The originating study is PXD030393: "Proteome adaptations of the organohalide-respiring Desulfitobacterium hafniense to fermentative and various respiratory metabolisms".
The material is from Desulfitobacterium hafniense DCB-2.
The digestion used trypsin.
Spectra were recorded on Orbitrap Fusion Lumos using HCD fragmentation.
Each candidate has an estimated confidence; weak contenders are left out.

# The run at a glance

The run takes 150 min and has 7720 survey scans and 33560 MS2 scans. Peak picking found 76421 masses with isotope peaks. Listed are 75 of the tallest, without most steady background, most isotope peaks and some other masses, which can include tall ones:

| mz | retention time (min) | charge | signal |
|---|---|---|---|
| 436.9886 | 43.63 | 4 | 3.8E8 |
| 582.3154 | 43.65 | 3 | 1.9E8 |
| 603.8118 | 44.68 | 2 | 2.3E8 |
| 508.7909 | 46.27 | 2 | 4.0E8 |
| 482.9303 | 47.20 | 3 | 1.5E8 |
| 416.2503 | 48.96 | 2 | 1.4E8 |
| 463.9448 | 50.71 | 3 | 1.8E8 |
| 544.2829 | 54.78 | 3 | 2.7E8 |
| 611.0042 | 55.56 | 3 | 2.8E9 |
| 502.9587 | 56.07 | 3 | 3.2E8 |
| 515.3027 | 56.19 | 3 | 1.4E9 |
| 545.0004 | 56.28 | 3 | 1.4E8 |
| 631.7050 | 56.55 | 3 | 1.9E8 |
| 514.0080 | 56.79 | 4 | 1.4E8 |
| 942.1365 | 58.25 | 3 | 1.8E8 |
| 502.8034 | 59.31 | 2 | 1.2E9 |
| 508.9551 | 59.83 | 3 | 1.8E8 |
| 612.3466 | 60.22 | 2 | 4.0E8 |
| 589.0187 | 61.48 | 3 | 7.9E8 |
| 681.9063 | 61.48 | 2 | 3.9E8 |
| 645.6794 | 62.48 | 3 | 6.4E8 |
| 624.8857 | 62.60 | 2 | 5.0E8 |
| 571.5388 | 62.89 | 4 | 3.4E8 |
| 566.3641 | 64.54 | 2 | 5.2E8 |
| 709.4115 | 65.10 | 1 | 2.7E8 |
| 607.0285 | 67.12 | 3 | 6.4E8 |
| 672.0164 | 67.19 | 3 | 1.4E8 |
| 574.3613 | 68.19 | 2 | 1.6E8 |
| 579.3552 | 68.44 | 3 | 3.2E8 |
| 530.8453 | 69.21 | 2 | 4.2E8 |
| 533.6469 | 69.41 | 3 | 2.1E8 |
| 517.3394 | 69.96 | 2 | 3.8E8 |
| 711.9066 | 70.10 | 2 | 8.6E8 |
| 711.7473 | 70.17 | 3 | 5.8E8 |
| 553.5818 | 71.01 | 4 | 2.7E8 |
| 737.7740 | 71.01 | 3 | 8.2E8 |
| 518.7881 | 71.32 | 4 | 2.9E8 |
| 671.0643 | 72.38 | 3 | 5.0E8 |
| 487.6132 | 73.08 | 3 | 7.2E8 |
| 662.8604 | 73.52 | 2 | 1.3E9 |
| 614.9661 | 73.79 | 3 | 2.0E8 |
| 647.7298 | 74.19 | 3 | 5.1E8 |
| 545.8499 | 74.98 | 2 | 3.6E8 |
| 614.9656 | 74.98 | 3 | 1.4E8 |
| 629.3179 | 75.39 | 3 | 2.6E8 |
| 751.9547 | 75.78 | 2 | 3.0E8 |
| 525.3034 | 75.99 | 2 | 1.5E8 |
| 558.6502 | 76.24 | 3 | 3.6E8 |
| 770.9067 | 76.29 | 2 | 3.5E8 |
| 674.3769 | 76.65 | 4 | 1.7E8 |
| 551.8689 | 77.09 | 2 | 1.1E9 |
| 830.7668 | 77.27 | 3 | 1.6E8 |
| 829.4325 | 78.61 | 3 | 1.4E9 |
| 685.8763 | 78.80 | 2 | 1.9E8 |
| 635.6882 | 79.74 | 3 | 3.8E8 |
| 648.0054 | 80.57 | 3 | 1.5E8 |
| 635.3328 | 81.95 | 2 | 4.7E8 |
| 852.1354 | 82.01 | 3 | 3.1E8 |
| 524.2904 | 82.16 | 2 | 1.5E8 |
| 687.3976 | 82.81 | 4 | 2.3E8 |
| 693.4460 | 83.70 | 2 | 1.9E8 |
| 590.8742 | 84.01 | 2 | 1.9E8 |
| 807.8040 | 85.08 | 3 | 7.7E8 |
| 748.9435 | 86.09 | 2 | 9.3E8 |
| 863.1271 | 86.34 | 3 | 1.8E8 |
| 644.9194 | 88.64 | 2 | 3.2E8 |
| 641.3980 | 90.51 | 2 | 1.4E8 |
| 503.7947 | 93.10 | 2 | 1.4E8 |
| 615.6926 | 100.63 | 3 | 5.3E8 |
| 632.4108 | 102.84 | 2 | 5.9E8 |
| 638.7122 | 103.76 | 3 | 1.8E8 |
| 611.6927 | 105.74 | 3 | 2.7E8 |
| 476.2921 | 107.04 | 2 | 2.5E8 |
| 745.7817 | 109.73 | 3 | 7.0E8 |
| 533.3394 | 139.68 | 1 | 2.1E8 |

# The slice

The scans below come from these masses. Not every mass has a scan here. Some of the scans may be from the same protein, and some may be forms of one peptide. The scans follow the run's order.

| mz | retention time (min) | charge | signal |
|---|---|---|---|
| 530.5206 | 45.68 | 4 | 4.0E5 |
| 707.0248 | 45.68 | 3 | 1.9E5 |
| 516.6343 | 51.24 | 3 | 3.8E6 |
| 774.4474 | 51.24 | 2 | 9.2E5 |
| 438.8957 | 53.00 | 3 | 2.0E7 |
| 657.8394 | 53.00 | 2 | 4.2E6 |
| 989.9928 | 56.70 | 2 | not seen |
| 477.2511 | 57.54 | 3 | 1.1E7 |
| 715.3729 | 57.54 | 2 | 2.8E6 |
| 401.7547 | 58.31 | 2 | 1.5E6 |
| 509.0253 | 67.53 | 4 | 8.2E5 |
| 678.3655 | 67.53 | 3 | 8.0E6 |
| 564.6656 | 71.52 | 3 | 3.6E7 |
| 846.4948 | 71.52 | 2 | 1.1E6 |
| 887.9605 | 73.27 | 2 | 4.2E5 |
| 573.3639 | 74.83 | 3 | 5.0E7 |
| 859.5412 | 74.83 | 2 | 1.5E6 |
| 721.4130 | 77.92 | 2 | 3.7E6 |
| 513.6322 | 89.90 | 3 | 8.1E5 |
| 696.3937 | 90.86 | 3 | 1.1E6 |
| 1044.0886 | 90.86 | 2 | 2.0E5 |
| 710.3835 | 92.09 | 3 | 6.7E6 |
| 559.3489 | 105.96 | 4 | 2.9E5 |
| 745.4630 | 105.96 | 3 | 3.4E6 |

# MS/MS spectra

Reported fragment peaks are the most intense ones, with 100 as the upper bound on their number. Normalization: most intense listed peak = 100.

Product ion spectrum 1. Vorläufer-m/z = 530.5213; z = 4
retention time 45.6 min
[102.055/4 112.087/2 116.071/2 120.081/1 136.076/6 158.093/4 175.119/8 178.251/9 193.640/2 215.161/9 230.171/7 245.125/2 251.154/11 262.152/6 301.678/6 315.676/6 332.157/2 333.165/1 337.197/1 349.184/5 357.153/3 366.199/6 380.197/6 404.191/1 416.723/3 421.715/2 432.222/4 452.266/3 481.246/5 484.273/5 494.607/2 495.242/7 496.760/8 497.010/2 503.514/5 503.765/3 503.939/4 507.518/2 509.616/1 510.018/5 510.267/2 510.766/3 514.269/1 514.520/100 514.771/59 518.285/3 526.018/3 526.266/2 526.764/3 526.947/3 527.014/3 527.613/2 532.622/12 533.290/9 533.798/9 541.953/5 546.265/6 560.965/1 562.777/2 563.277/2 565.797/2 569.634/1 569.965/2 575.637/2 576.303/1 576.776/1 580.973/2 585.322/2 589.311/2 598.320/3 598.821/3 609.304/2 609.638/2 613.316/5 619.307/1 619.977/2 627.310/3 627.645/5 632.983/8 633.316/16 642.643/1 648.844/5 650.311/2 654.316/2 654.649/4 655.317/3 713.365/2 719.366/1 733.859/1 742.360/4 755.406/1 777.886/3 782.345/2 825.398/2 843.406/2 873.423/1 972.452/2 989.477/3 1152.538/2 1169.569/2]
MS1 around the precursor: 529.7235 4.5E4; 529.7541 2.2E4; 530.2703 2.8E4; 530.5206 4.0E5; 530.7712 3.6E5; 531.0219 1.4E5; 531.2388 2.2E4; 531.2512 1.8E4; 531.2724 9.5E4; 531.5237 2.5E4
Suggested sequence: [TMT6plex]-RDEETEYK[TMT6plex]NM[Oxidation]SSR 0.99
From: ATPase AAA-2 domain protein (Dhaf_0389, B8G1T3)
Fragment annotation: 175.119: y1, 262.152: y2, 349.184: y3, 565.797: y7(2+), 193.640: b1(2+), 251.154: b2(2+), 315.676: b3(2+), 380.197: b4(2+), 989.477: b6, 495.242: b6(2+), 1152.538: b7, 576.776: b7(2+), 755.406: b8(2+), 503.939: b8(3+), 541.953: b9(3+), 619.977: b11(3+), 158.093: y1-17, 245.125: y2-17, 332.157: y3-17, 432.222: y4-64, 546.265: y5-64, 533.798: y7-64(2+), 613.316: b3-17, 742.360: b4-17, 843.406: b5-17, 421.715: b5-18(2+), 972.452: b6-17, 514.520: prec-64(4+), 526.018: prec-18(4+), 526.266: prec-17(4+), 102.055: immonium E, 112.087: immonium R-17, 136.076: immonium Y, 230.171: intact tag, 514.771: prec-64(4+)+i

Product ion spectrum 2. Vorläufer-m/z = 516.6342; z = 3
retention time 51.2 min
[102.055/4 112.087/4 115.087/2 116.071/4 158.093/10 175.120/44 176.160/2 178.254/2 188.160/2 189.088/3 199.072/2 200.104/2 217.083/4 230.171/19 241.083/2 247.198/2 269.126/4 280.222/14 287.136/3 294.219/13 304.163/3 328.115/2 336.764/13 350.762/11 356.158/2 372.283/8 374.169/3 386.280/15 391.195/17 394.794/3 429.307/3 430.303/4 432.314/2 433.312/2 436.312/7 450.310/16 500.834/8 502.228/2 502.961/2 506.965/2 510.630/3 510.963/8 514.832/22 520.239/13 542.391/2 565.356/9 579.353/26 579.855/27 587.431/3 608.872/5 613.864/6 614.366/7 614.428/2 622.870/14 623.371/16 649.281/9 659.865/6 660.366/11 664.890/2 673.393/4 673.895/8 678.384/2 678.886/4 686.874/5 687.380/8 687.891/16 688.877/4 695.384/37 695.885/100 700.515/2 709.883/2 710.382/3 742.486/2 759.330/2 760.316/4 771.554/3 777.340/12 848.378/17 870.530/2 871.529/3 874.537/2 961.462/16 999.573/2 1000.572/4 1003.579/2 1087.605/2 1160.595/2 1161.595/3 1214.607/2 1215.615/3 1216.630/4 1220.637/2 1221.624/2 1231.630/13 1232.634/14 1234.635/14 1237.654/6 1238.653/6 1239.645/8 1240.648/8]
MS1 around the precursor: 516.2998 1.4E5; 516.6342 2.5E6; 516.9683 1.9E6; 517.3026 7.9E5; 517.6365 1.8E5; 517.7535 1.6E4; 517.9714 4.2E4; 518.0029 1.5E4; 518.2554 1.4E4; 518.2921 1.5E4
Suggested sequence: [TMT6plex]-K[TMT6plex]LAQEESER 0.99
From: ATPase AAA-2 domain protein (Dhaf_0389, B8G1T3)
Fragment annotation: 175.120: y1, 304.163: y2, 391.195: y3, 520.239: y4, 649.281: y5, 777.340: y6, 848.378: y7, 961.462: y8, 587.431: b1, 294.219: b1(2+), 700.515: b2, 350.762: b2(2+), 771.554: b3, 386.280: b3(2+), 450.310: b4(2+), 514.832: b5(2+), 579.353: b6(2+), 622.870: b7(2+), 158.093: y1-17, 287.136: y2-17, 374.169: y3-17, 502.228: y4-18, 759.330: y6-18, 760.316: y6-17, 613.864: b7-18(2+), 678.384: b8-18(2+), 510.630: prec-18(3+), 510.963: prec-17(3+), 102.055: immonium E, 112.087: immonium R-17, 230.171: intact tag, 579.855: b6(2+)+i, 614.366: b7-18(2+)+i, 623.371: b7(2+)+i

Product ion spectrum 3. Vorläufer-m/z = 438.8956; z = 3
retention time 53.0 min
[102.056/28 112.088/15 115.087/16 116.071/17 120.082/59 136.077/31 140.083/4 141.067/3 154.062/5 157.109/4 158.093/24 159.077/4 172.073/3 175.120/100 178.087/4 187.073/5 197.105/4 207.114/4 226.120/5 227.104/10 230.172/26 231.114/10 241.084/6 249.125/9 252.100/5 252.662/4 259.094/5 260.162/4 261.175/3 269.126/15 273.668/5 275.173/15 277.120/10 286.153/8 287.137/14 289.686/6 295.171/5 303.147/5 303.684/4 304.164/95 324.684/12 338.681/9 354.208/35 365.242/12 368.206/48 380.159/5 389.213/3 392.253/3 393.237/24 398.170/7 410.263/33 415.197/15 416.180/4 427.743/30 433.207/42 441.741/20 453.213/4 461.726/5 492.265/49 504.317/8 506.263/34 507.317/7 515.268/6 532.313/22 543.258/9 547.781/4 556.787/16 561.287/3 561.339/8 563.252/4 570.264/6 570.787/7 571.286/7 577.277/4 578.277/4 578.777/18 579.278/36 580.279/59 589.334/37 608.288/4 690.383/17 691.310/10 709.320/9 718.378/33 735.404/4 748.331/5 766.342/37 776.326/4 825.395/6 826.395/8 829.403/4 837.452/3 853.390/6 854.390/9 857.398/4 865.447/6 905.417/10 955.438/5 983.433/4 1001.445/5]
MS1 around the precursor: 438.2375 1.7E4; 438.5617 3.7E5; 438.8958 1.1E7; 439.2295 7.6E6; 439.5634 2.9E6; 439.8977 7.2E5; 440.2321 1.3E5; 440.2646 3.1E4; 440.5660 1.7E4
Suggested sequence: [TMT6plex]-YRGEFEER 0.99
From: ATPase AAA-2 domain protein (Dhaf_0389, B8G1T3)
Fragment annotation: 175.120: y1, 304.164: y2, 433.207: y3, 580.279: y4, 709.320: y5, 766.342: y6, 461.726: y7(2+), 393.237: b1, 275.173: b2(2+), 303.684: b3(2+), 735.404: b4, 368.206: b4(2+), 441.741: b5(2+), 506.263: b6(2+), 570.787: b7(2+), 157.109: y1-18, 158.093: y1-17, 286.153: y2-18, 287.137: y2-17, 415.197: y3-18, 416.180: y3-17, 563.252: y4-17, 691.310: y5-18, 748.331: y6-18, 905.417: y7-17, 453.213: y7-17(2+), 532.313: b2-17, 589.334: b3-17, 295.171: b3-17(2+), 718.378: b4-17, 865.447: b5-17, 365.242: a1, 159.077: internal GE-28, 187.073: internal GE, 241.084: internal EE-18, 249.125: internal EF-28, 259.094: internal EE, 277.120: internal EF, 102.056: immonium E, 112.088: immonium R-17, 120.082: immonium F, 136.077: immonium Y, 230.172: intact tag, 571.286: b7(2+)+i

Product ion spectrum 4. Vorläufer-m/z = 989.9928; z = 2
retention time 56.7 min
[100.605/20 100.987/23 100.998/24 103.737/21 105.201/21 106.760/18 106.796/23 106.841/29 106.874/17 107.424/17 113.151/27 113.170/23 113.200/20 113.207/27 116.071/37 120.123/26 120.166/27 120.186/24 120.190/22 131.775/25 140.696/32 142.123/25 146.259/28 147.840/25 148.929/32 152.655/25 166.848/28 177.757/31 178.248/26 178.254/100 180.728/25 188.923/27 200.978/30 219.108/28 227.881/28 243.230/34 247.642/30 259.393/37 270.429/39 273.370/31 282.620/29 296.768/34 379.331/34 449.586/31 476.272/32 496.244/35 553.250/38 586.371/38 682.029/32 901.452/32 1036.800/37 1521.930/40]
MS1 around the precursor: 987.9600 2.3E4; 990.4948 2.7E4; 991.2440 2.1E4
Suggested sequence: unassigned

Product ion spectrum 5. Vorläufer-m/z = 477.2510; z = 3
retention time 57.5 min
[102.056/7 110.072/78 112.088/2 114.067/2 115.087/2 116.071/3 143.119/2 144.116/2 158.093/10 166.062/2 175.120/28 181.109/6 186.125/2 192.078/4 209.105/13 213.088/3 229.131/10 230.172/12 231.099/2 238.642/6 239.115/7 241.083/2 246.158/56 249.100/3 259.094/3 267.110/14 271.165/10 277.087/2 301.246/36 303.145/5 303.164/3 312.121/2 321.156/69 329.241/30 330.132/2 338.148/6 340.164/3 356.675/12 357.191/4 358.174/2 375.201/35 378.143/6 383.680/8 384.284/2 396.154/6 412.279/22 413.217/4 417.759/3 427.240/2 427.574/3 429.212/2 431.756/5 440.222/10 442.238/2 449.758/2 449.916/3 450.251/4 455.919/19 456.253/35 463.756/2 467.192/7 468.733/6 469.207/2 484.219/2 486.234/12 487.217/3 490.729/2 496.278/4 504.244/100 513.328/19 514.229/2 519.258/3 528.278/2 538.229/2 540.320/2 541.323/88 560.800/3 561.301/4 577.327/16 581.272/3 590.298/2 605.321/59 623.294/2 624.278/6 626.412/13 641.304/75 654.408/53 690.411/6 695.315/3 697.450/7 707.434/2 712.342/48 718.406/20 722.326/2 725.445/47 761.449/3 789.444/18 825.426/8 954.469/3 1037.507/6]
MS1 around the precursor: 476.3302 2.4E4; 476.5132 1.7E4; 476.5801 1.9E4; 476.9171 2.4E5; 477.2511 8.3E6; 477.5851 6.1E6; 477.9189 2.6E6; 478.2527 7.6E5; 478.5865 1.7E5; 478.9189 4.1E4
Suggested sequence: [TMT6plex]-VM[Oxidation]ELAHEEAR 0.99
From: ATPase AAA-2 domain protein (Dhaf_0389, B8G1T3)
Fragment annotation: 175.120: y1, 246.158: y2, 375.201: y3, 504.244: y4, 641.304: y5, 321.156: y5(2+), 712.342: y6, 356.675: y6(2+), 825.426: y7, 413.217: y7(2+), 954.469: y8, 329.241: b1, 605.321: b3, 718.406: b4, 789.444: b5, 463.756: b6(2+), 528.278: b7(2+), 158.093: y1-17, 229.131: y2-17, 357.191: y3-18, 358.174: y3-17, 486.234: y4-18, 487.217: y4-17, 623.294: y5-18, 624.278: y5-17, 695.315: y6-17, 468.733: y8-18(2+), 1037.507: y9-64, 412.279: b2-64, 541.323: b3-64, 654.408: b4-64, 725.445: b5-64, 301.246: a1, 577.327: a3, 690.411: a4, 761.449: a5, 455.919: prec-64(3+), 181.109: internal AH-28, 209.105: internal AH, 231.099: internal EE-28, 239.115: internal HE-28, 241.083: internal EE-18, 249.100: internal HE-18, 259.094: internal EE, 267.110: internal HE, 277.087: internal M[Oxidation]E, 312.121: internal EEA-18, 330.132: internal EEA, 338.148: internal AHE, 378.143: internal HEE-18, 396.154: internal HEE, 467.192: internal AHEE, 102.056: immonium E, 110.072: immonium H, 112.088: immonium R-17, 230.172: intact tag

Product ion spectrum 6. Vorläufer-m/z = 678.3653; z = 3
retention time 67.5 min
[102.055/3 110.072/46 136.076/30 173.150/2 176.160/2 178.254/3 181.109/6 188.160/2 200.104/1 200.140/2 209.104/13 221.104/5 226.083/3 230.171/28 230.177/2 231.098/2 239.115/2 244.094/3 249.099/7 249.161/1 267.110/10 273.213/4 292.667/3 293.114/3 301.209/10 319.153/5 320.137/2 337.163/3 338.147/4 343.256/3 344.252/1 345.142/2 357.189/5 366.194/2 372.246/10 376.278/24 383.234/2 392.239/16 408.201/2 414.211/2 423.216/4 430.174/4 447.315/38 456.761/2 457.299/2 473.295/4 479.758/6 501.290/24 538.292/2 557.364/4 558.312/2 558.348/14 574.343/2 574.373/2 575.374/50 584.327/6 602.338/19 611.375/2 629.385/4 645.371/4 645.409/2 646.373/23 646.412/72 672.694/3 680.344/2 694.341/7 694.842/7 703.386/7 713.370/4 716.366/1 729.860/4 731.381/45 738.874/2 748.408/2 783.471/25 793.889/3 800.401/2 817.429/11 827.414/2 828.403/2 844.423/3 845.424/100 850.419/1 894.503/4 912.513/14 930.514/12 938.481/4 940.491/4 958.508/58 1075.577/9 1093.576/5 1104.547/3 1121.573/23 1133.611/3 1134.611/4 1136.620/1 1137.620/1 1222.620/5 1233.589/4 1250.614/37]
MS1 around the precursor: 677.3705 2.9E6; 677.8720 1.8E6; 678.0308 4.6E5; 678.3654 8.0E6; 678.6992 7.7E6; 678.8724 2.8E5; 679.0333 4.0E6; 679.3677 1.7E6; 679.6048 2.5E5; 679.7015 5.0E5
Suggested sequence: [TMT6plex]-AAETENLYEHAQAK[TMT6plex] 0.99
From: Coenzyme A biosynthesis bifunctional protein CoaBC (coaBC, B8FSC0)
Fragment annotation: 376.278: y1, 447.315: y2, 575.374: y3, 646.412: y4, 783.471: y5, 392.239: y5(2+), 912.513: y6, 456.761: y6(2+), 1075.577: y7, 538.292: y7(2+), 301.209: b1, 372.246: b2, 501.290: b3, 602.338: b4, 731.381: b5, 845.424: b6, 958.508: b7, 1121.573: b8, 1250.614: b9, 694.341: b10(2+), 729.860: b11(2+), 793.889: b12(2+), 557.364: y3-18, 558.348: y3-17, 629.385: y4-17, 894.503: y6-18, 584.327: b4-18, 713.370: b5-18, 827.414: b6-18, 828.403: b6-17, 940.491: b7-18, 1104.547: b8-17, 1233.589: b9-17, 273.213: a1, 344.252: a2, 473.295: a3, 574.343: a4, 703.386: a5, 817.429: a6, 930.514: a7, 1093.576: a8, 1222.620: a9, 672.694: prec-17(3+), 181.109: internal HA-28, 200.104: internal AQ, 209.104: internal HA, 226.083: internal EN-18, 231.098: internal ET, 239.115: internal EH-28, 244.094: internal EN, 249.099: internal EH-18, 267.110: internal EH, 293.114: internal YE, 320.137: internal EHA-18, 337.163: internal HAQ, 338.147: internal EHA, 345.142: internal TEN, 408.201: internal HAQA, 430.174: internal YEH, 102.055: immonium E, 110.072: immonium H, 136.076: immonium Y, 230.171: intact tag, 694.842: b10(2+)+i

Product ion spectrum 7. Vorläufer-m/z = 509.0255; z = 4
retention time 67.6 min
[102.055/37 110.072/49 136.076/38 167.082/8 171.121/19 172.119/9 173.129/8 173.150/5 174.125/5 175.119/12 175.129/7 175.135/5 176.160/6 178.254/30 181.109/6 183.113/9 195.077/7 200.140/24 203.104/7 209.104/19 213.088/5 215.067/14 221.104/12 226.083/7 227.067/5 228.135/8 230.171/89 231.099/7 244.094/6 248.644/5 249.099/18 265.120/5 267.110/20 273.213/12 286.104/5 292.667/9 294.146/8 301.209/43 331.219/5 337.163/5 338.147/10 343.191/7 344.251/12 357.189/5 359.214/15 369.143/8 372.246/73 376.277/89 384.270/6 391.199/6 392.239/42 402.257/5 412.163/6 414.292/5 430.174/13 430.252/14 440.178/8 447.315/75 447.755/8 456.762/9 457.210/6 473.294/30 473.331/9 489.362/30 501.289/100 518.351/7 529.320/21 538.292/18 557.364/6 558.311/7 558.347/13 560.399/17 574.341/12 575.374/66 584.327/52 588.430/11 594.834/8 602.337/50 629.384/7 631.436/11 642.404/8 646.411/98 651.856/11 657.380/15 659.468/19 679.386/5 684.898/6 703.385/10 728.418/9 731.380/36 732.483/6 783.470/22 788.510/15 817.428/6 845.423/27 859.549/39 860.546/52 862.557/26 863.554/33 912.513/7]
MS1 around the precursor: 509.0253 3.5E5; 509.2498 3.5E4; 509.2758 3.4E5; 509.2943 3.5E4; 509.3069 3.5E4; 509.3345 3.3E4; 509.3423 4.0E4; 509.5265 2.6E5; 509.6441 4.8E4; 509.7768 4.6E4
The same neutral mass as scan 6, in a different charge state and at about the same time. Shared peaks include scan 6's y2, y3, y4, y5, y5(2+), y6, y6(2+) and y7(2+).
Suggested sequence: [TMT6plex]-AAETENLYEHAQAK[TMT6plex] 0.99
From: Coenzyme A biosynthesis bifunctional protein CoaBC (coaBC, B8FSC0)
Fragment annotation: 376.277: y1, 447.315: y2, 575.374: y3, 646.411: y4, 783.470: y5, 392.239: y5(2+), 912.513: y6, 456.762: y6(2+), 538.292: y7(2+), 594.834: y8(2+), 651.856: y9(2+), 301.209: b1, 372.246: b2, 501.289: b3, 602.337: b4, 731.380: b5, 845.423: b6, 557.364: y3-18, 558.347: y3-17, 629.384: y4-17, 447.755: y6-18(2+), 584.327: b4-18, 273.213: a1, 344.251: a2, 473.294: a3, 574.341: a4, 703.385: a5, 817.428: a6, 181.109: internal HA-28, 200.140: internal NL-28, 203.104: internal ET-28, 209.104: internal HA, 213.088: internal ET-18, 226.083: internal EN-18, 228.135: internal NL, 231.099: internal ET, 244.094: internal EN, 249.099: internal EH-18, 267.110: internal EH, 337.163: internal HAQ, 338.147: internal EHA, 391.199: internal NLY, 412.163: internal YEH-18, 430.174: internal YEH, 102.055: immonium E, 110.072: immonium H, 136.076: immonium Y, 230.171: intact tag

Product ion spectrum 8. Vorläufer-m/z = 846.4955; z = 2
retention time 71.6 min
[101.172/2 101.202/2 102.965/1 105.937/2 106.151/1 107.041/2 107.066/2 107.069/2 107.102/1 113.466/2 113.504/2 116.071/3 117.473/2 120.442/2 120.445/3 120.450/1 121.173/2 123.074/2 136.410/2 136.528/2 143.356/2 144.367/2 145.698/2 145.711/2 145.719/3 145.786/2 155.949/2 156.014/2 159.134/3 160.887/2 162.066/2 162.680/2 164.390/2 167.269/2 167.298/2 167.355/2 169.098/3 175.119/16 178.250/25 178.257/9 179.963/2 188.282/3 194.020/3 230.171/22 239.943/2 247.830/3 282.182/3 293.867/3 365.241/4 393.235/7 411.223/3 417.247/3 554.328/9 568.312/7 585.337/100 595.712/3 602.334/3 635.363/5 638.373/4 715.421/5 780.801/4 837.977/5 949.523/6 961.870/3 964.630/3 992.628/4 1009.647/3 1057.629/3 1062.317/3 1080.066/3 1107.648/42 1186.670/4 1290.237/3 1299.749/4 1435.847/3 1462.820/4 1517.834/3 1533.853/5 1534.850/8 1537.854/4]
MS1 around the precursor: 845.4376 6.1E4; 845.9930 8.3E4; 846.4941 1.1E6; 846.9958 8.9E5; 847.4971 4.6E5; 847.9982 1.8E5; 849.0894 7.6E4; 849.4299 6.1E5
Suggested sequence: [TMT6plex]-YIEK[TMT6plex]DPALER 0.99
From: ATPase AAA-2 domain protein (Dhaf_0389, B8G1T3)
Fragment annotation: 175.119: y1, 417.247: y3, 585.337: y5, 1057.629: y7, 1186.670: y8, 1299.749: y9, 393.235: b1, 635.363: b3, 992.628: b4, 1107.648: b5, 554.328: b5(2+), 638.373: b7(2+), 568.312: y5-17, 365.241: a1, 964.630: a4, 837.977: prec-17(2+), 169.098: internal PA, 282.182: internal PAL, 411.223: internal PALE, 602.334: internal EK[TMT6plex]D, 715.421: internal IEK[TMT6plex]D, 230.171: intact tag

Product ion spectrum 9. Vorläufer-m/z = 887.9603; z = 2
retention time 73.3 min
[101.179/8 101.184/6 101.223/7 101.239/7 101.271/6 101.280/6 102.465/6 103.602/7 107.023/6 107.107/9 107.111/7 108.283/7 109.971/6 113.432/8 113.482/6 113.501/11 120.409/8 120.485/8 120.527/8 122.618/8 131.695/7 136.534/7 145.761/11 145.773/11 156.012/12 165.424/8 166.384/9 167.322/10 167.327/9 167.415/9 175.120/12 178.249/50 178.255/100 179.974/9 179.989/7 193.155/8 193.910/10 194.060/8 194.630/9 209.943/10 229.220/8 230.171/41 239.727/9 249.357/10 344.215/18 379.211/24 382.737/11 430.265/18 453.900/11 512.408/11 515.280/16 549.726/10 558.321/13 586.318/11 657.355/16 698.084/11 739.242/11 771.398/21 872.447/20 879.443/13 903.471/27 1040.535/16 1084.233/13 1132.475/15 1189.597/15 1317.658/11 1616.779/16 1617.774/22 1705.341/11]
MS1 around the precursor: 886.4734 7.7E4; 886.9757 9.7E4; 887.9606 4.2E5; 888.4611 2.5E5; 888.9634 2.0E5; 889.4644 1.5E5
Suggested sequence: [TMT6plex]-NNGAANTPALNEFGR 0.99
From: ATPase AAA-2 domain protein (Dhaf_0389, B8G1T3)
Fragment annotation: 175.120: y1, 379.211: y3, 903.471: y8, 1189.597: y11, 1317.658: y13, 344.215: b1, 515.280: b3, 586.318: b4, 657.355: b5, 771.398: b6, 872.447: b7, 1040.535: b9, 430.265: a2, 558.321: a4, 879.443: prec-17(2+), 230.171: intact tag

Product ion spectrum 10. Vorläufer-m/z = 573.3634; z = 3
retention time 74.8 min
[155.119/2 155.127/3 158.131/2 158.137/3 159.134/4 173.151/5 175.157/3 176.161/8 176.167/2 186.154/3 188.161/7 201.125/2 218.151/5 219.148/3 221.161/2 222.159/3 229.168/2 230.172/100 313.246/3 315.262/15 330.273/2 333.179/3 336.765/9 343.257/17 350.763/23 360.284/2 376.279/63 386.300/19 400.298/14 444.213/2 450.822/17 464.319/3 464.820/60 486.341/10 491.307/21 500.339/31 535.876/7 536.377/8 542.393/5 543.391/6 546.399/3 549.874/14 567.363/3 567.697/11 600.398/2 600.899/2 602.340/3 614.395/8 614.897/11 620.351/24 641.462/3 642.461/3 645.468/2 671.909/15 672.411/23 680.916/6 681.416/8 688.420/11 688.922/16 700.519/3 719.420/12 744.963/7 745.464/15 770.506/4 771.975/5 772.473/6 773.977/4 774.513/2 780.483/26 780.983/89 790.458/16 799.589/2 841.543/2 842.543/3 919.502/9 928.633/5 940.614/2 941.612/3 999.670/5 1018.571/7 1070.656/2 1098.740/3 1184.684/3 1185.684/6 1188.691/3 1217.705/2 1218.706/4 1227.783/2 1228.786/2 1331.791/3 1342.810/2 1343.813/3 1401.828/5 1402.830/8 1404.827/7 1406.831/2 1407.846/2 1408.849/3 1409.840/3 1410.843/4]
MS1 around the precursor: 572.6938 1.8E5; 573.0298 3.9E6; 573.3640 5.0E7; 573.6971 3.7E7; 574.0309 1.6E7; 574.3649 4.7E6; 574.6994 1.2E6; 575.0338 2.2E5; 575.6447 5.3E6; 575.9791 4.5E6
Suggested sequence: [TMT6plex]-IK[TMT6plex]VEAVEDK[TMT6plex] 0.99
From: ATPase AAA-2 domain protein (Dhaf_0389, B8G1T3)
Fragment annotation: 376.279: y1, 491.307: y2, 620.351: y3, 719.420: y4, 790.458: y5, 919.502: y6, 1018.571: y7, 688.420: y8(2+), 343.257: b1, 700.519: b2, 350.763: b2(2+), 799.589: b3, 400.298: b3(2+), 928.633: b4, 464.820: b4(2+), 999.670: b5, 500.339: b5(2+), 1098.740: b6, 549.874: b6(2+), 1227.783: b7, 614.395: b7(2+), 1342.810: b8, 671.909: b8(2+), 602.340: y3-18, 315.262: a1, 567.363: prec-18(3+), 230.172: intact tag, 614.897: b7(2+)+i, 672.411: b8(2+)+i, 688.922: y8(2+)+i, 1228.786: b7+i, 1343.813: b8+i

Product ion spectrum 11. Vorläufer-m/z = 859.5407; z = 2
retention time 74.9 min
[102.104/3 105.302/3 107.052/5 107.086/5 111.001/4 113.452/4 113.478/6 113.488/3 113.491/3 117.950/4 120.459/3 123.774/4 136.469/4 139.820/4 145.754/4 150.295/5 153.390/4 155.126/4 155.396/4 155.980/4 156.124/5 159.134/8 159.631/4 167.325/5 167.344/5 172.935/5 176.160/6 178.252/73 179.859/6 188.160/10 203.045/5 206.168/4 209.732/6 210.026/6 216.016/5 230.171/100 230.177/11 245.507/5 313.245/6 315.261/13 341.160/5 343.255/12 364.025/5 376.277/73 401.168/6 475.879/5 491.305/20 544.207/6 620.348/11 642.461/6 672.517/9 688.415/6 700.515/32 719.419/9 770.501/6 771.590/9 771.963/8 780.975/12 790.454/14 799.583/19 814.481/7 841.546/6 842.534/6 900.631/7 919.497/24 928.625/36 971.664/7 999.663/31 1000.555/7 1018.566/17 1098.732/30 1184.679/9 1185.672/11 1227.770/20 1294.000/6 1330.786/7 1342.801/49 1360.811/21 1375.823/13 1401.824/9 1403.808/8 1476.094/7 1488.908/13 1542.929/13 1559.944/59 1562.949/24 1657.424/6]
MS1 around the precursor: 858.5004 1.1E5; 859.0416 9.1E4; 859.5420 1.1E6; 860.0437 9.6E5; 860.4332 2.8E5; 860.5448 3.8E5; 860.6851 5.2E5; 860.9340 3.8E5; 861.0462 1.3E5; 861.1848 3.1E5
Same neutral mass as scan 10, at another charge and at about the same time. The peaks in common include scan 10's y1, y2, y3, y4, y5, y6, y7 and y8(2+).
Suggested sequence: [TMT6plex]-IK[TMT6plex]VEAVEDK[TMT6plex] 0.99
From: ATPase AAA-2 domain protein (Dhaf_0389, B8G1T3)
Fragment annotation: 376.277: y1, 491.305: y2, 620.348: y3, 719.419: y4, 790.454: y5, 919.497: y6, 1018.566: y7, 1375.823: y8, 688.415: y8(2+), 343.255: b1, 700.515: b2, 799.583: b3, 928.625: b4, 999.663: b5, 1098.732: b6, 1227.770: b7, 1342.801: b8, 1000.555: y7-18, 315.261: a1, 672.517: a2, 771.590: a3, 900.631: a4, 971.664: a5, 230.171: intact tag

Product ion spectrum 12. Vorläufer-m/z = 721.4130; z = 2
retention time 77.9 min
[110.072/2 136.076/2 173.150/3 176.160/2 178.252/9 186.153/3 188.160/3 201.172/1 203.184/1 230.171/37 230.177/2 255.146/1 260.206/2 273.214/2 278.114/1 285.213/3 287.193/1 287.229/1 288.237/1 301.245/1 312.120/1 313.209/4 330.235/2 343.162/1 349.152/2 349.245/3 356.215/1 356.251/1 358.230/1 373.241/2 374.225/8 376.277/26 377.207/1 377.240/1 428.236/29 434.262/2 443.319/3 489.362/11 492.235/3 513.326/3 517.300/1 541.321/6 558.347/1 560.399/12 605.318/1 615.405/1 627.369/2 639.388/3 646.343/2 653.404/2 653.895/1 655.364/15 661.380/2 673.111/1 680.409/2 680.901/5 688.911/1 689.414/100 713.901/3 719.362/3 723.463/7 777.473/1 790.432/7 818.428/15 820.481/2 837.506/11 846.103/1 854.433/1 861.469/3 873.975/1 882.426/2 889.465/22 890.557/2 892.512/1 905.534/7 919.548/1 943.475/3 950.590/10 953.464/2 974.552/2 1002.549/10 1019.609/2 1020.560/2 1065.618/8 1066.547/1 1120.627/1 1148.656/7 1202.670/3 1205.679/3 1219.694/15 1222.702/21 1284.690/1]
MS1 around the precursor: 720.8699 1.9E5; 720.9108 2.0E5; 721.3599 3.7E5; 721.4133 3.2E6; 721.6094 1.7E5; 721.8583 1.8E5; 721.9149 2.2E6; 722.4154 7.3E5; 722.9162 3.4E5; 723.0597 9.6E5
Suggested sequence: [TMT6plex]-M[Oxidation]DINYAIK[TMT6plex] 0.99
From: Uncharacterized protein (Dhaf_0245, B8G0P4)
Fragment annotation: 376.277: y1, 489.362: y2, 560.399: y3, 723.463: y4, 837.506: y5, 950.590: y6, 1065.618: y7, 377.207: b1, 492.235: b2, 605.318: b3, 719.362: b4, 882.426: b5, 953.464: b6, 1066.547: b7, 820.481: y5-17, 428.236: b2-64, 541.321: b3-64, 655.364: b4-64, 818.428: b5-64, 889.465: b6-64, 1002.549: b7-64, 854.433: a5, 689.414: prec-64(2+), 136.076: immonium Y, 230.171: intact tag

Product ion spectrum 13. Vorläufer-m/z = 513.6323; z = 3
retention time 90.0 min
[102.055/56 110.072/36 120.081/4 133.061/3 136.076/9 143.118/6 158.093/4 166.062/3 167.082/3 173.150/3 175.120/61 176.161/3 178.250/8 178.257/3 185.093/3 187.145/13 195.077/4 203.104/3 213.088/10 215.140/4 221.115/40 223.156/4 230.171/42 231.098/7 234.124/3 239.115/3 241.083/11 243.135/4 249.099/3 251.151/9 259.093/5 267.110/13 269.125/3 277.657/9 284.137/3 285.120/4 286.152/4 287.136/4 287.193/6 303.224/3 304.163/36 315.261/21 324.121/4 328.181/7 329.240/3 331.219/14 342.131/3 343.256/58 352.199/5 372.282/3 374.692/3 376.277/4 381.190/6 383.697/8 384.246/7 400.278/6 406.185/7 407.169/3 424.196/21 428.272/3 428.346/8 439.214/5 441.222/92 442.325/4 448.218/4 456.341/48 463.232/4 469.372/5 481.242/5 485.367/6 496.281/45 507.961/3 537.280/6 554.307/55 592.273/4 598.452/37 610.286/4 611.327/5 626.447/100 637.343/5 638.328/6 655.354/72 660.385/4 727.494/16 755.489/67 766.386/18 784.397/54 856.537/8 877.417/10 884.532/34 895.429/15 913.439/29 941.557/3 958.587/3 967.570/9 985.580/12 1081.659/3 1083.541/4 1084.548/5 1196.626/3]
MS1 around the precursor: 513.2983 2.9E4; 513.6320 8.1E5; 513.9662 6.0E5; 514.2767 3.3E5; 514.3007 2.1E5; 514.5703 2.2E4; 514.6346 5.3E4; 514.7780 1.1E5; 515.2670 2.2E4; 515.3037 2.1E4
Suggested sequence: [TMT6plex]-LLGLEETLHQ[Deamidated]R 0.99
From: ATPase AAA-2 domain protein (Dhaf_0389, B8G1T3)
Fragment annotation: 175.120: y1, 304.163: y2, 441.222: y3, 221.115: y3(2+), 554.307: y4, 277.657: y4(2+), 655.354: y5, 328.181: y5(2+), 784.397: y6, 913.439: y7, 1083.541: y9, 1196.626: y10, 343.256: b1, 456.341: b2, 626.447: b4, 755.489: b5, 884.532: b6, 985.580: b7, 158.093: y1-17, 286.152: y2-18, 287.136: y2-17, 424.196: y3-17, 537.280: y4-17, 637.343: y5-18, 638.328: y5-17, 766.386: y6-18, 383.697: y6-18(2+), 895.429: y7-18, 448.218: y7-18(2+), 967.570: b7-18, 315.261: a1, 428.346: a2, 485.367: a3, 598.452: a4, 727.494: a5, 856.537: a6, 507.961: prec-17(3+), 187.145: internal TL-28, 203.104: internal ET-28, 213.088: internal ET-18, 215.140: internal TL, 223.156: internal LH-28, 231.098: internal ET, 239.115: internal HQ[Deamidated]-28, 241.083: internal EE-18, 243.135: internal LE, 251.151: internal LH, 259.093: internal EE, 267.110: internal HQ[Deamidated], 352.199: internal TLH, 481.242: internal ETLH, 102.055: immonium E, 110.072: immonium H, 230.171: intact tag, 1084.548: y9+i

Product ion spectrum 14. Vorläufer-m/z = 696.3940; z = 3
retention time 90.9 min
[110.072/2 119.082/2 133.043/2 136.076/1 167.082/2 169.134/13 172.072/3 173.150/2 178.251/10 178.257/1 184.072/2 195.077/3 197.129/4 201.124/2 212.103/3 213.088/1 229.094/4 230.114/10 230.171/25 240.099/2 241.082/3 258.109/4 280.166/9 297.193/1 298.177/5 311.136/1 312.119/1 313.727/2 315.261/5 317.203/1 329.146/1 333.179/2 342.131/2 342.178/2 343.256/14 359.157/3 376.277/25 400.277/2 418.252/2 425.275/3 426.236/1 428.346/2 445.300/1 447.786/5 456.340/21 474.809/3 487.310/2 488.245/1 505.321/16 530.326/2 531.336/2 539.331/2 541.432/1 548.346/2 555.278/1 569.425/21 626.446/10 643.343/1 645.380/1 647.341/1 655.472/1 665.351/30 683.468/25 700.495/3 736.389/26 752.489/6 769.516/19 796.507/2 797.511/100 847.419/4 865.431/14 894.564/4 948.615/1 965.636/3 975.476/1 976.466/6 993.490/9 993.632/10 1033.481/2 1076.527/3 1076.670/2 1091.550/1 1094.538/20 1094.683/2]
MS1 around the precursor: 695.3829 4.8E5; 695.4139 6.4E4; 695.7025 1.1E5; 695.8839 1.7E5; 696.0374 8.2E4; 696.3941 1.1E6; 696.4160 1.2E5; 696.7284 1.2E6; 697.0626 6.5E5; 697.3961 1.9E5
Suggested sequence: [TMT6plex]-IIIGGNPVTQEAC[Carbamidomethyl]EK[TMT6plex] 0.99
From: Cobalamin B12-binding domain protein (Dhaf_1835, B8FQI7)
Fragment annotation: 376.277: y1, 505.321: y2, 665.351: y3, 333.179: y3(2+), 736.389: y4, 865.431: y5, 993.490: y6, 1094.538: y7, 343.256: b1, 456.340: b2, 569.425: b3, 626.446: b4, 683.468: b5, 797.511: b6, 894.564: b7, 993.632: b8, 1094.683: b9, 487.310: y2-18, 647.341: y3-18, 847.419: y5-18, 975.476: y6-18, 976.466: y6-17, 488.245: y6-18(2+), 1076.527: y7-18, 1076.670: b9-18, 315.261: a1, 428.346: a2, 541.432: a3, 655.472: a5, 769.516: a6, 965.636: a8, 169.134: internal PV-28, 172.072: internal GN, 197.129: internal PV, 201.124: internal VT, 212.103: internal NP, 229.094: internal GGN, 230.114: internal TQ, 240.099: internal QE-18, 258.109: internal QE, 280.166: internal PVT-18, 298.177: internal PVT, 311.136: internal QEA-18, 329.146: internal QEA, 342.178: internal IGGN, 359.157: internal TQE, 426.236: internal PVTQ, 555.278: internal PVTQE, 133.043: immonium C(cam), 230.171: intact tag

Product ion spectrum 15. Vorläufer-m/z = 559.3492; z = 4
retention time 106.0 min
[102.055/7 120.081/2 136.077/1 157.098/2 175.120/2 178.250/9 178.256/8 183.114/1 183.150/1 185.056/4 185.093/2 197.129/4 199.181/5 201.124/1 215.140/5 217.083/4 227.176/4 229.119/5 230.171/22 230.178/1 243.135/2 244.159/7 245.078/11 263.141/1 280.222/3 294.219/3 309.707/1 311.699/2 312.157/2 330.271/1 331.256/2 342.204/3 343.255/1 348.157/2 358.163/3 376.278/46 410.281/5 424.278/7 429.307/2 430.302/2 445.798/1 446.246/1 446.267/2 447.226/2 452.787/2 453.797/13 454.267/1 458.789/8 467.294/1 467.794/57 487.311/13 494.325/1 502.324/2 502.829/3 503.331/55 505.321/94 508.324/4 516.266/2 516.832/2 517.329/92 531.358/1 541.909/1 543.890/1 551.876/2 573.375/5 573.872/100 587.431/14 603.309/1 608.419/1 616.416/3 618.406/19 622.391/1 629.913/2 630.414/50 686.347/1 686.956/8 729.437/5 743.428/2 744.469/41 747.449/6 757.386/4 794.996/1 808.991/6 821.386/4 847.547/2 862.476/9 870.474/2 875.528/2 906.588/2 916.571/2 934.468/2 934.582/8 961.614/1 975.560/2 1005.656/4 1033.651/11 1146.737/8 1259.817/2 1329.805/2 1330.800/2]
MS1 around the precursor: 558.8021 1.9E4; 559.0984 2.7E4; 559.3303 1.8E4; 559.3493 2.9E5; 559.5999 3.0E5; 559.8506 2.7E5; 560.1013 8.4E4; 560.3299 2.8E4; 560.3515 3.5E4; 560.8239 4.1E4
Suggested sequence: [TMT6plex]-K[TMT6plex]PYSVILLDEIEK[TMT6plex] 0.99
From: ATPase AAA-2 domain protein (Dhaf_0389, B8G1T3)
Fragment annotation: 376.278: y1, 505.321: y2, 618.406: y3, 309.707: y3(2+), 747.449: y4, 862.476: y5, 975.560: y6, 587.431: b1, 294.219: b1(2+), 847.547: b3, 424.278: b3(2+), 934.582: b4, 467.794: b4(2+), 1033.651: b5, 517.329: b5(2+), 1146.737: b6, 573.872: b6(2+), 1259.817: b7, 630.414: b7(2+), 686.956: b8(2+), 744.469: b9(2+), 808.991: b10(2+), 487.311: y2-18, 244.159: y2-18(2+), 729.437: y4-18, 916.571: b4-18, 458.789: b4-18(2+), 508.324: b5-18(2+), 906.588: a4, 1005.656: a5, 199.181: internal IL-28, 201.124: internal LD-28, 215.140: internal EI-28, 217.083: internal DE-28, 227.176: internal IL, 229.119: internal LD, 243.135: internal EI, 245.078: internal DE, 342.204: internal LLD, 348.157: internal PYS, 358.163: internal LDE, 447.226: internal PYSV, 102.055: immonium E, 136.077: immonium Y, 230.171: intact tag

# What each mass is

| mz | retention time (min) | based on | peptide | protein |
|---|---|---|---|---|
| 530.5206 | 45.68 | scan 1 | [TMT6plex]-RDEETEYK[TMT6plex]NM[Oxidation]SSR | ATPase AAA-2 domain protein (B8G1T3) |
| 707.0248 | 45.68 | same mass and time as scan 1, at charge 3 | [TMT6plex]-RDEETEYK[TMT6plex]NM[Oxidation]SSR | ATPase AAA-2 domain protein (B8G1T3) |
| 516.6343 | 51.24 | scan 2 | [TMT6plex]-K[TMT6plex]LAQEESER | ATPase AAA-2 domain protein (B8G1T3) |
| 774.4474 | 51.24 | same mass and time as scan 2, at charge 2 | [TMT6plex]-K[TMT6plex]LAQEESER | ATPase AAA-2 domain protein (B8G1T3) |
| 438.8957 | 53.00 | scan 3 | [TMT6plex]-YRGEFEER | ATPase AAA-2 domain protein (B8G1T3) |
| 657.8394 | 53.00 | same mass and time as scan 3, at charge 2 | [TMT6plex]-YRGEFEER | ATPase AAA-2 domain protein (B8G1T3) |
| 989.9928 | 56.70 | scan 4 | no label | - |
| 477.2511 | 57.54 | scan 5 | [TMT6plex]-VM[Oxidation]ELAHEEAR | ATPase AAA-2 domain protein (B8G1T3) |
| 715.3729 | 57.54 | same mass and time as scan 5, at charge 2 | [TMT6plex]-VM[Oxidation]ELAHEEAR | ATPase AAA-2 domain protein (B8G1T3) |
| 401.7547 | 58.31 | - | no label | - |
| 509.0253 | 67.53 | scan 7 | [TMT6plex]-AAETENLYEHAQAK[TMT6plex] | coaBC |
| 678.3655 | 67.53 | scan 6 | [TMT6plex]-AAETENLYEHAQAK[TMT6plex] | coaBC |
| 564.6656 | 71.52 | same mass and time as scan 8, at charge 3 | [TMT6plex]-YIEK[TMT6plex]DPALER | ATPase AAA-2 domain protein (B8G1T3) |
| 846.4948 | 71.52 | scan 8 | [TMT6plex]-YIEK[TMT6plex]DPALER | ATPase AAA-2 domain protein (B8G1T3) |
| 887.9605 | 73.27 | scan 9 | [TMT6plex]-NNGAANTPALNEFGR | ATPase AAA-2 domain protein (B8G1T3) |
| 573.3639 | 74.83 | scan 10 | [TMT6plex]-IK[TMT6plex]VEAVEDK[TMT6plex] | ATPase AAA-2 domain protein (B8G1T3) |
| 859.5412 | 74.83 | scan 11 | [TMT6plex]-IK[TMT6plex]VEAVEDK[TMT6plex] | ATPase AAA-2 domain protein (B8G1T3) |
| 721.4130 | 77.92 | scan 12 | [TMT6plex]-M[Oxidation]DINYAIK[TMT6plex] | Uncharacterized protein (B8G0P4) |
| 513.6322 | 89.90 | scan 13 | [TMT6plex]-LLGLEETLHQ[Deamidated]R | ATPase AAA-2 domain protein (B8G1T3) |
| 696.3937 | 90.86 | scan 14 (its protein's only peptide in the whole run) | [TMT6plex]-IIIGGNPVTQEAC[Carbamidomethyl]EK[TMT6plex] | Cobalamin B12-binding domain protein (B8FQI7) (rests on one peptide) |
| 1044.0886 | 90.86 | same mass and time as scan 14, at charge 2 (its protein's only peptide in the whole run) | [TMT6plex]-IIIGGNPVTQEAC[Carbamidomethyl]EK[TMT6plex] | Cobalamin B12-binding domain protein (B8FQI7) (rests on one peptide) |
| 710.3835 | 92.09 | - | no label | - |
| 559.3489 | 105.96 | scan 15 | [TMT6plex]-K[TMT6plex]PYSVILLDEIEK[TMT6plex] | ATPase AAA-2 domain protein (B8G1T3) |
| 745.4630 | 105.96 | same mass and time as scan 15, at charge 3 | [TMT6plex]-K[TMT6plex]PYSVILLDEIEK[TMT6plex] | ATPase AAA-2 domain protein (B8G1T3) |

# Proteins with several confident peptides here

- Scans 1, 2, 3, 5, 8, 9, 10, 11, 13 and 15: 9 peptides of ATPase AAA-2 domain protein (Dhaf_0389, B8G1T3). These scans cover residues 86-95, 162-176, 261-268, 331-340, 498-517, 617-629, 684-696 and 800-808 of its 826 residues.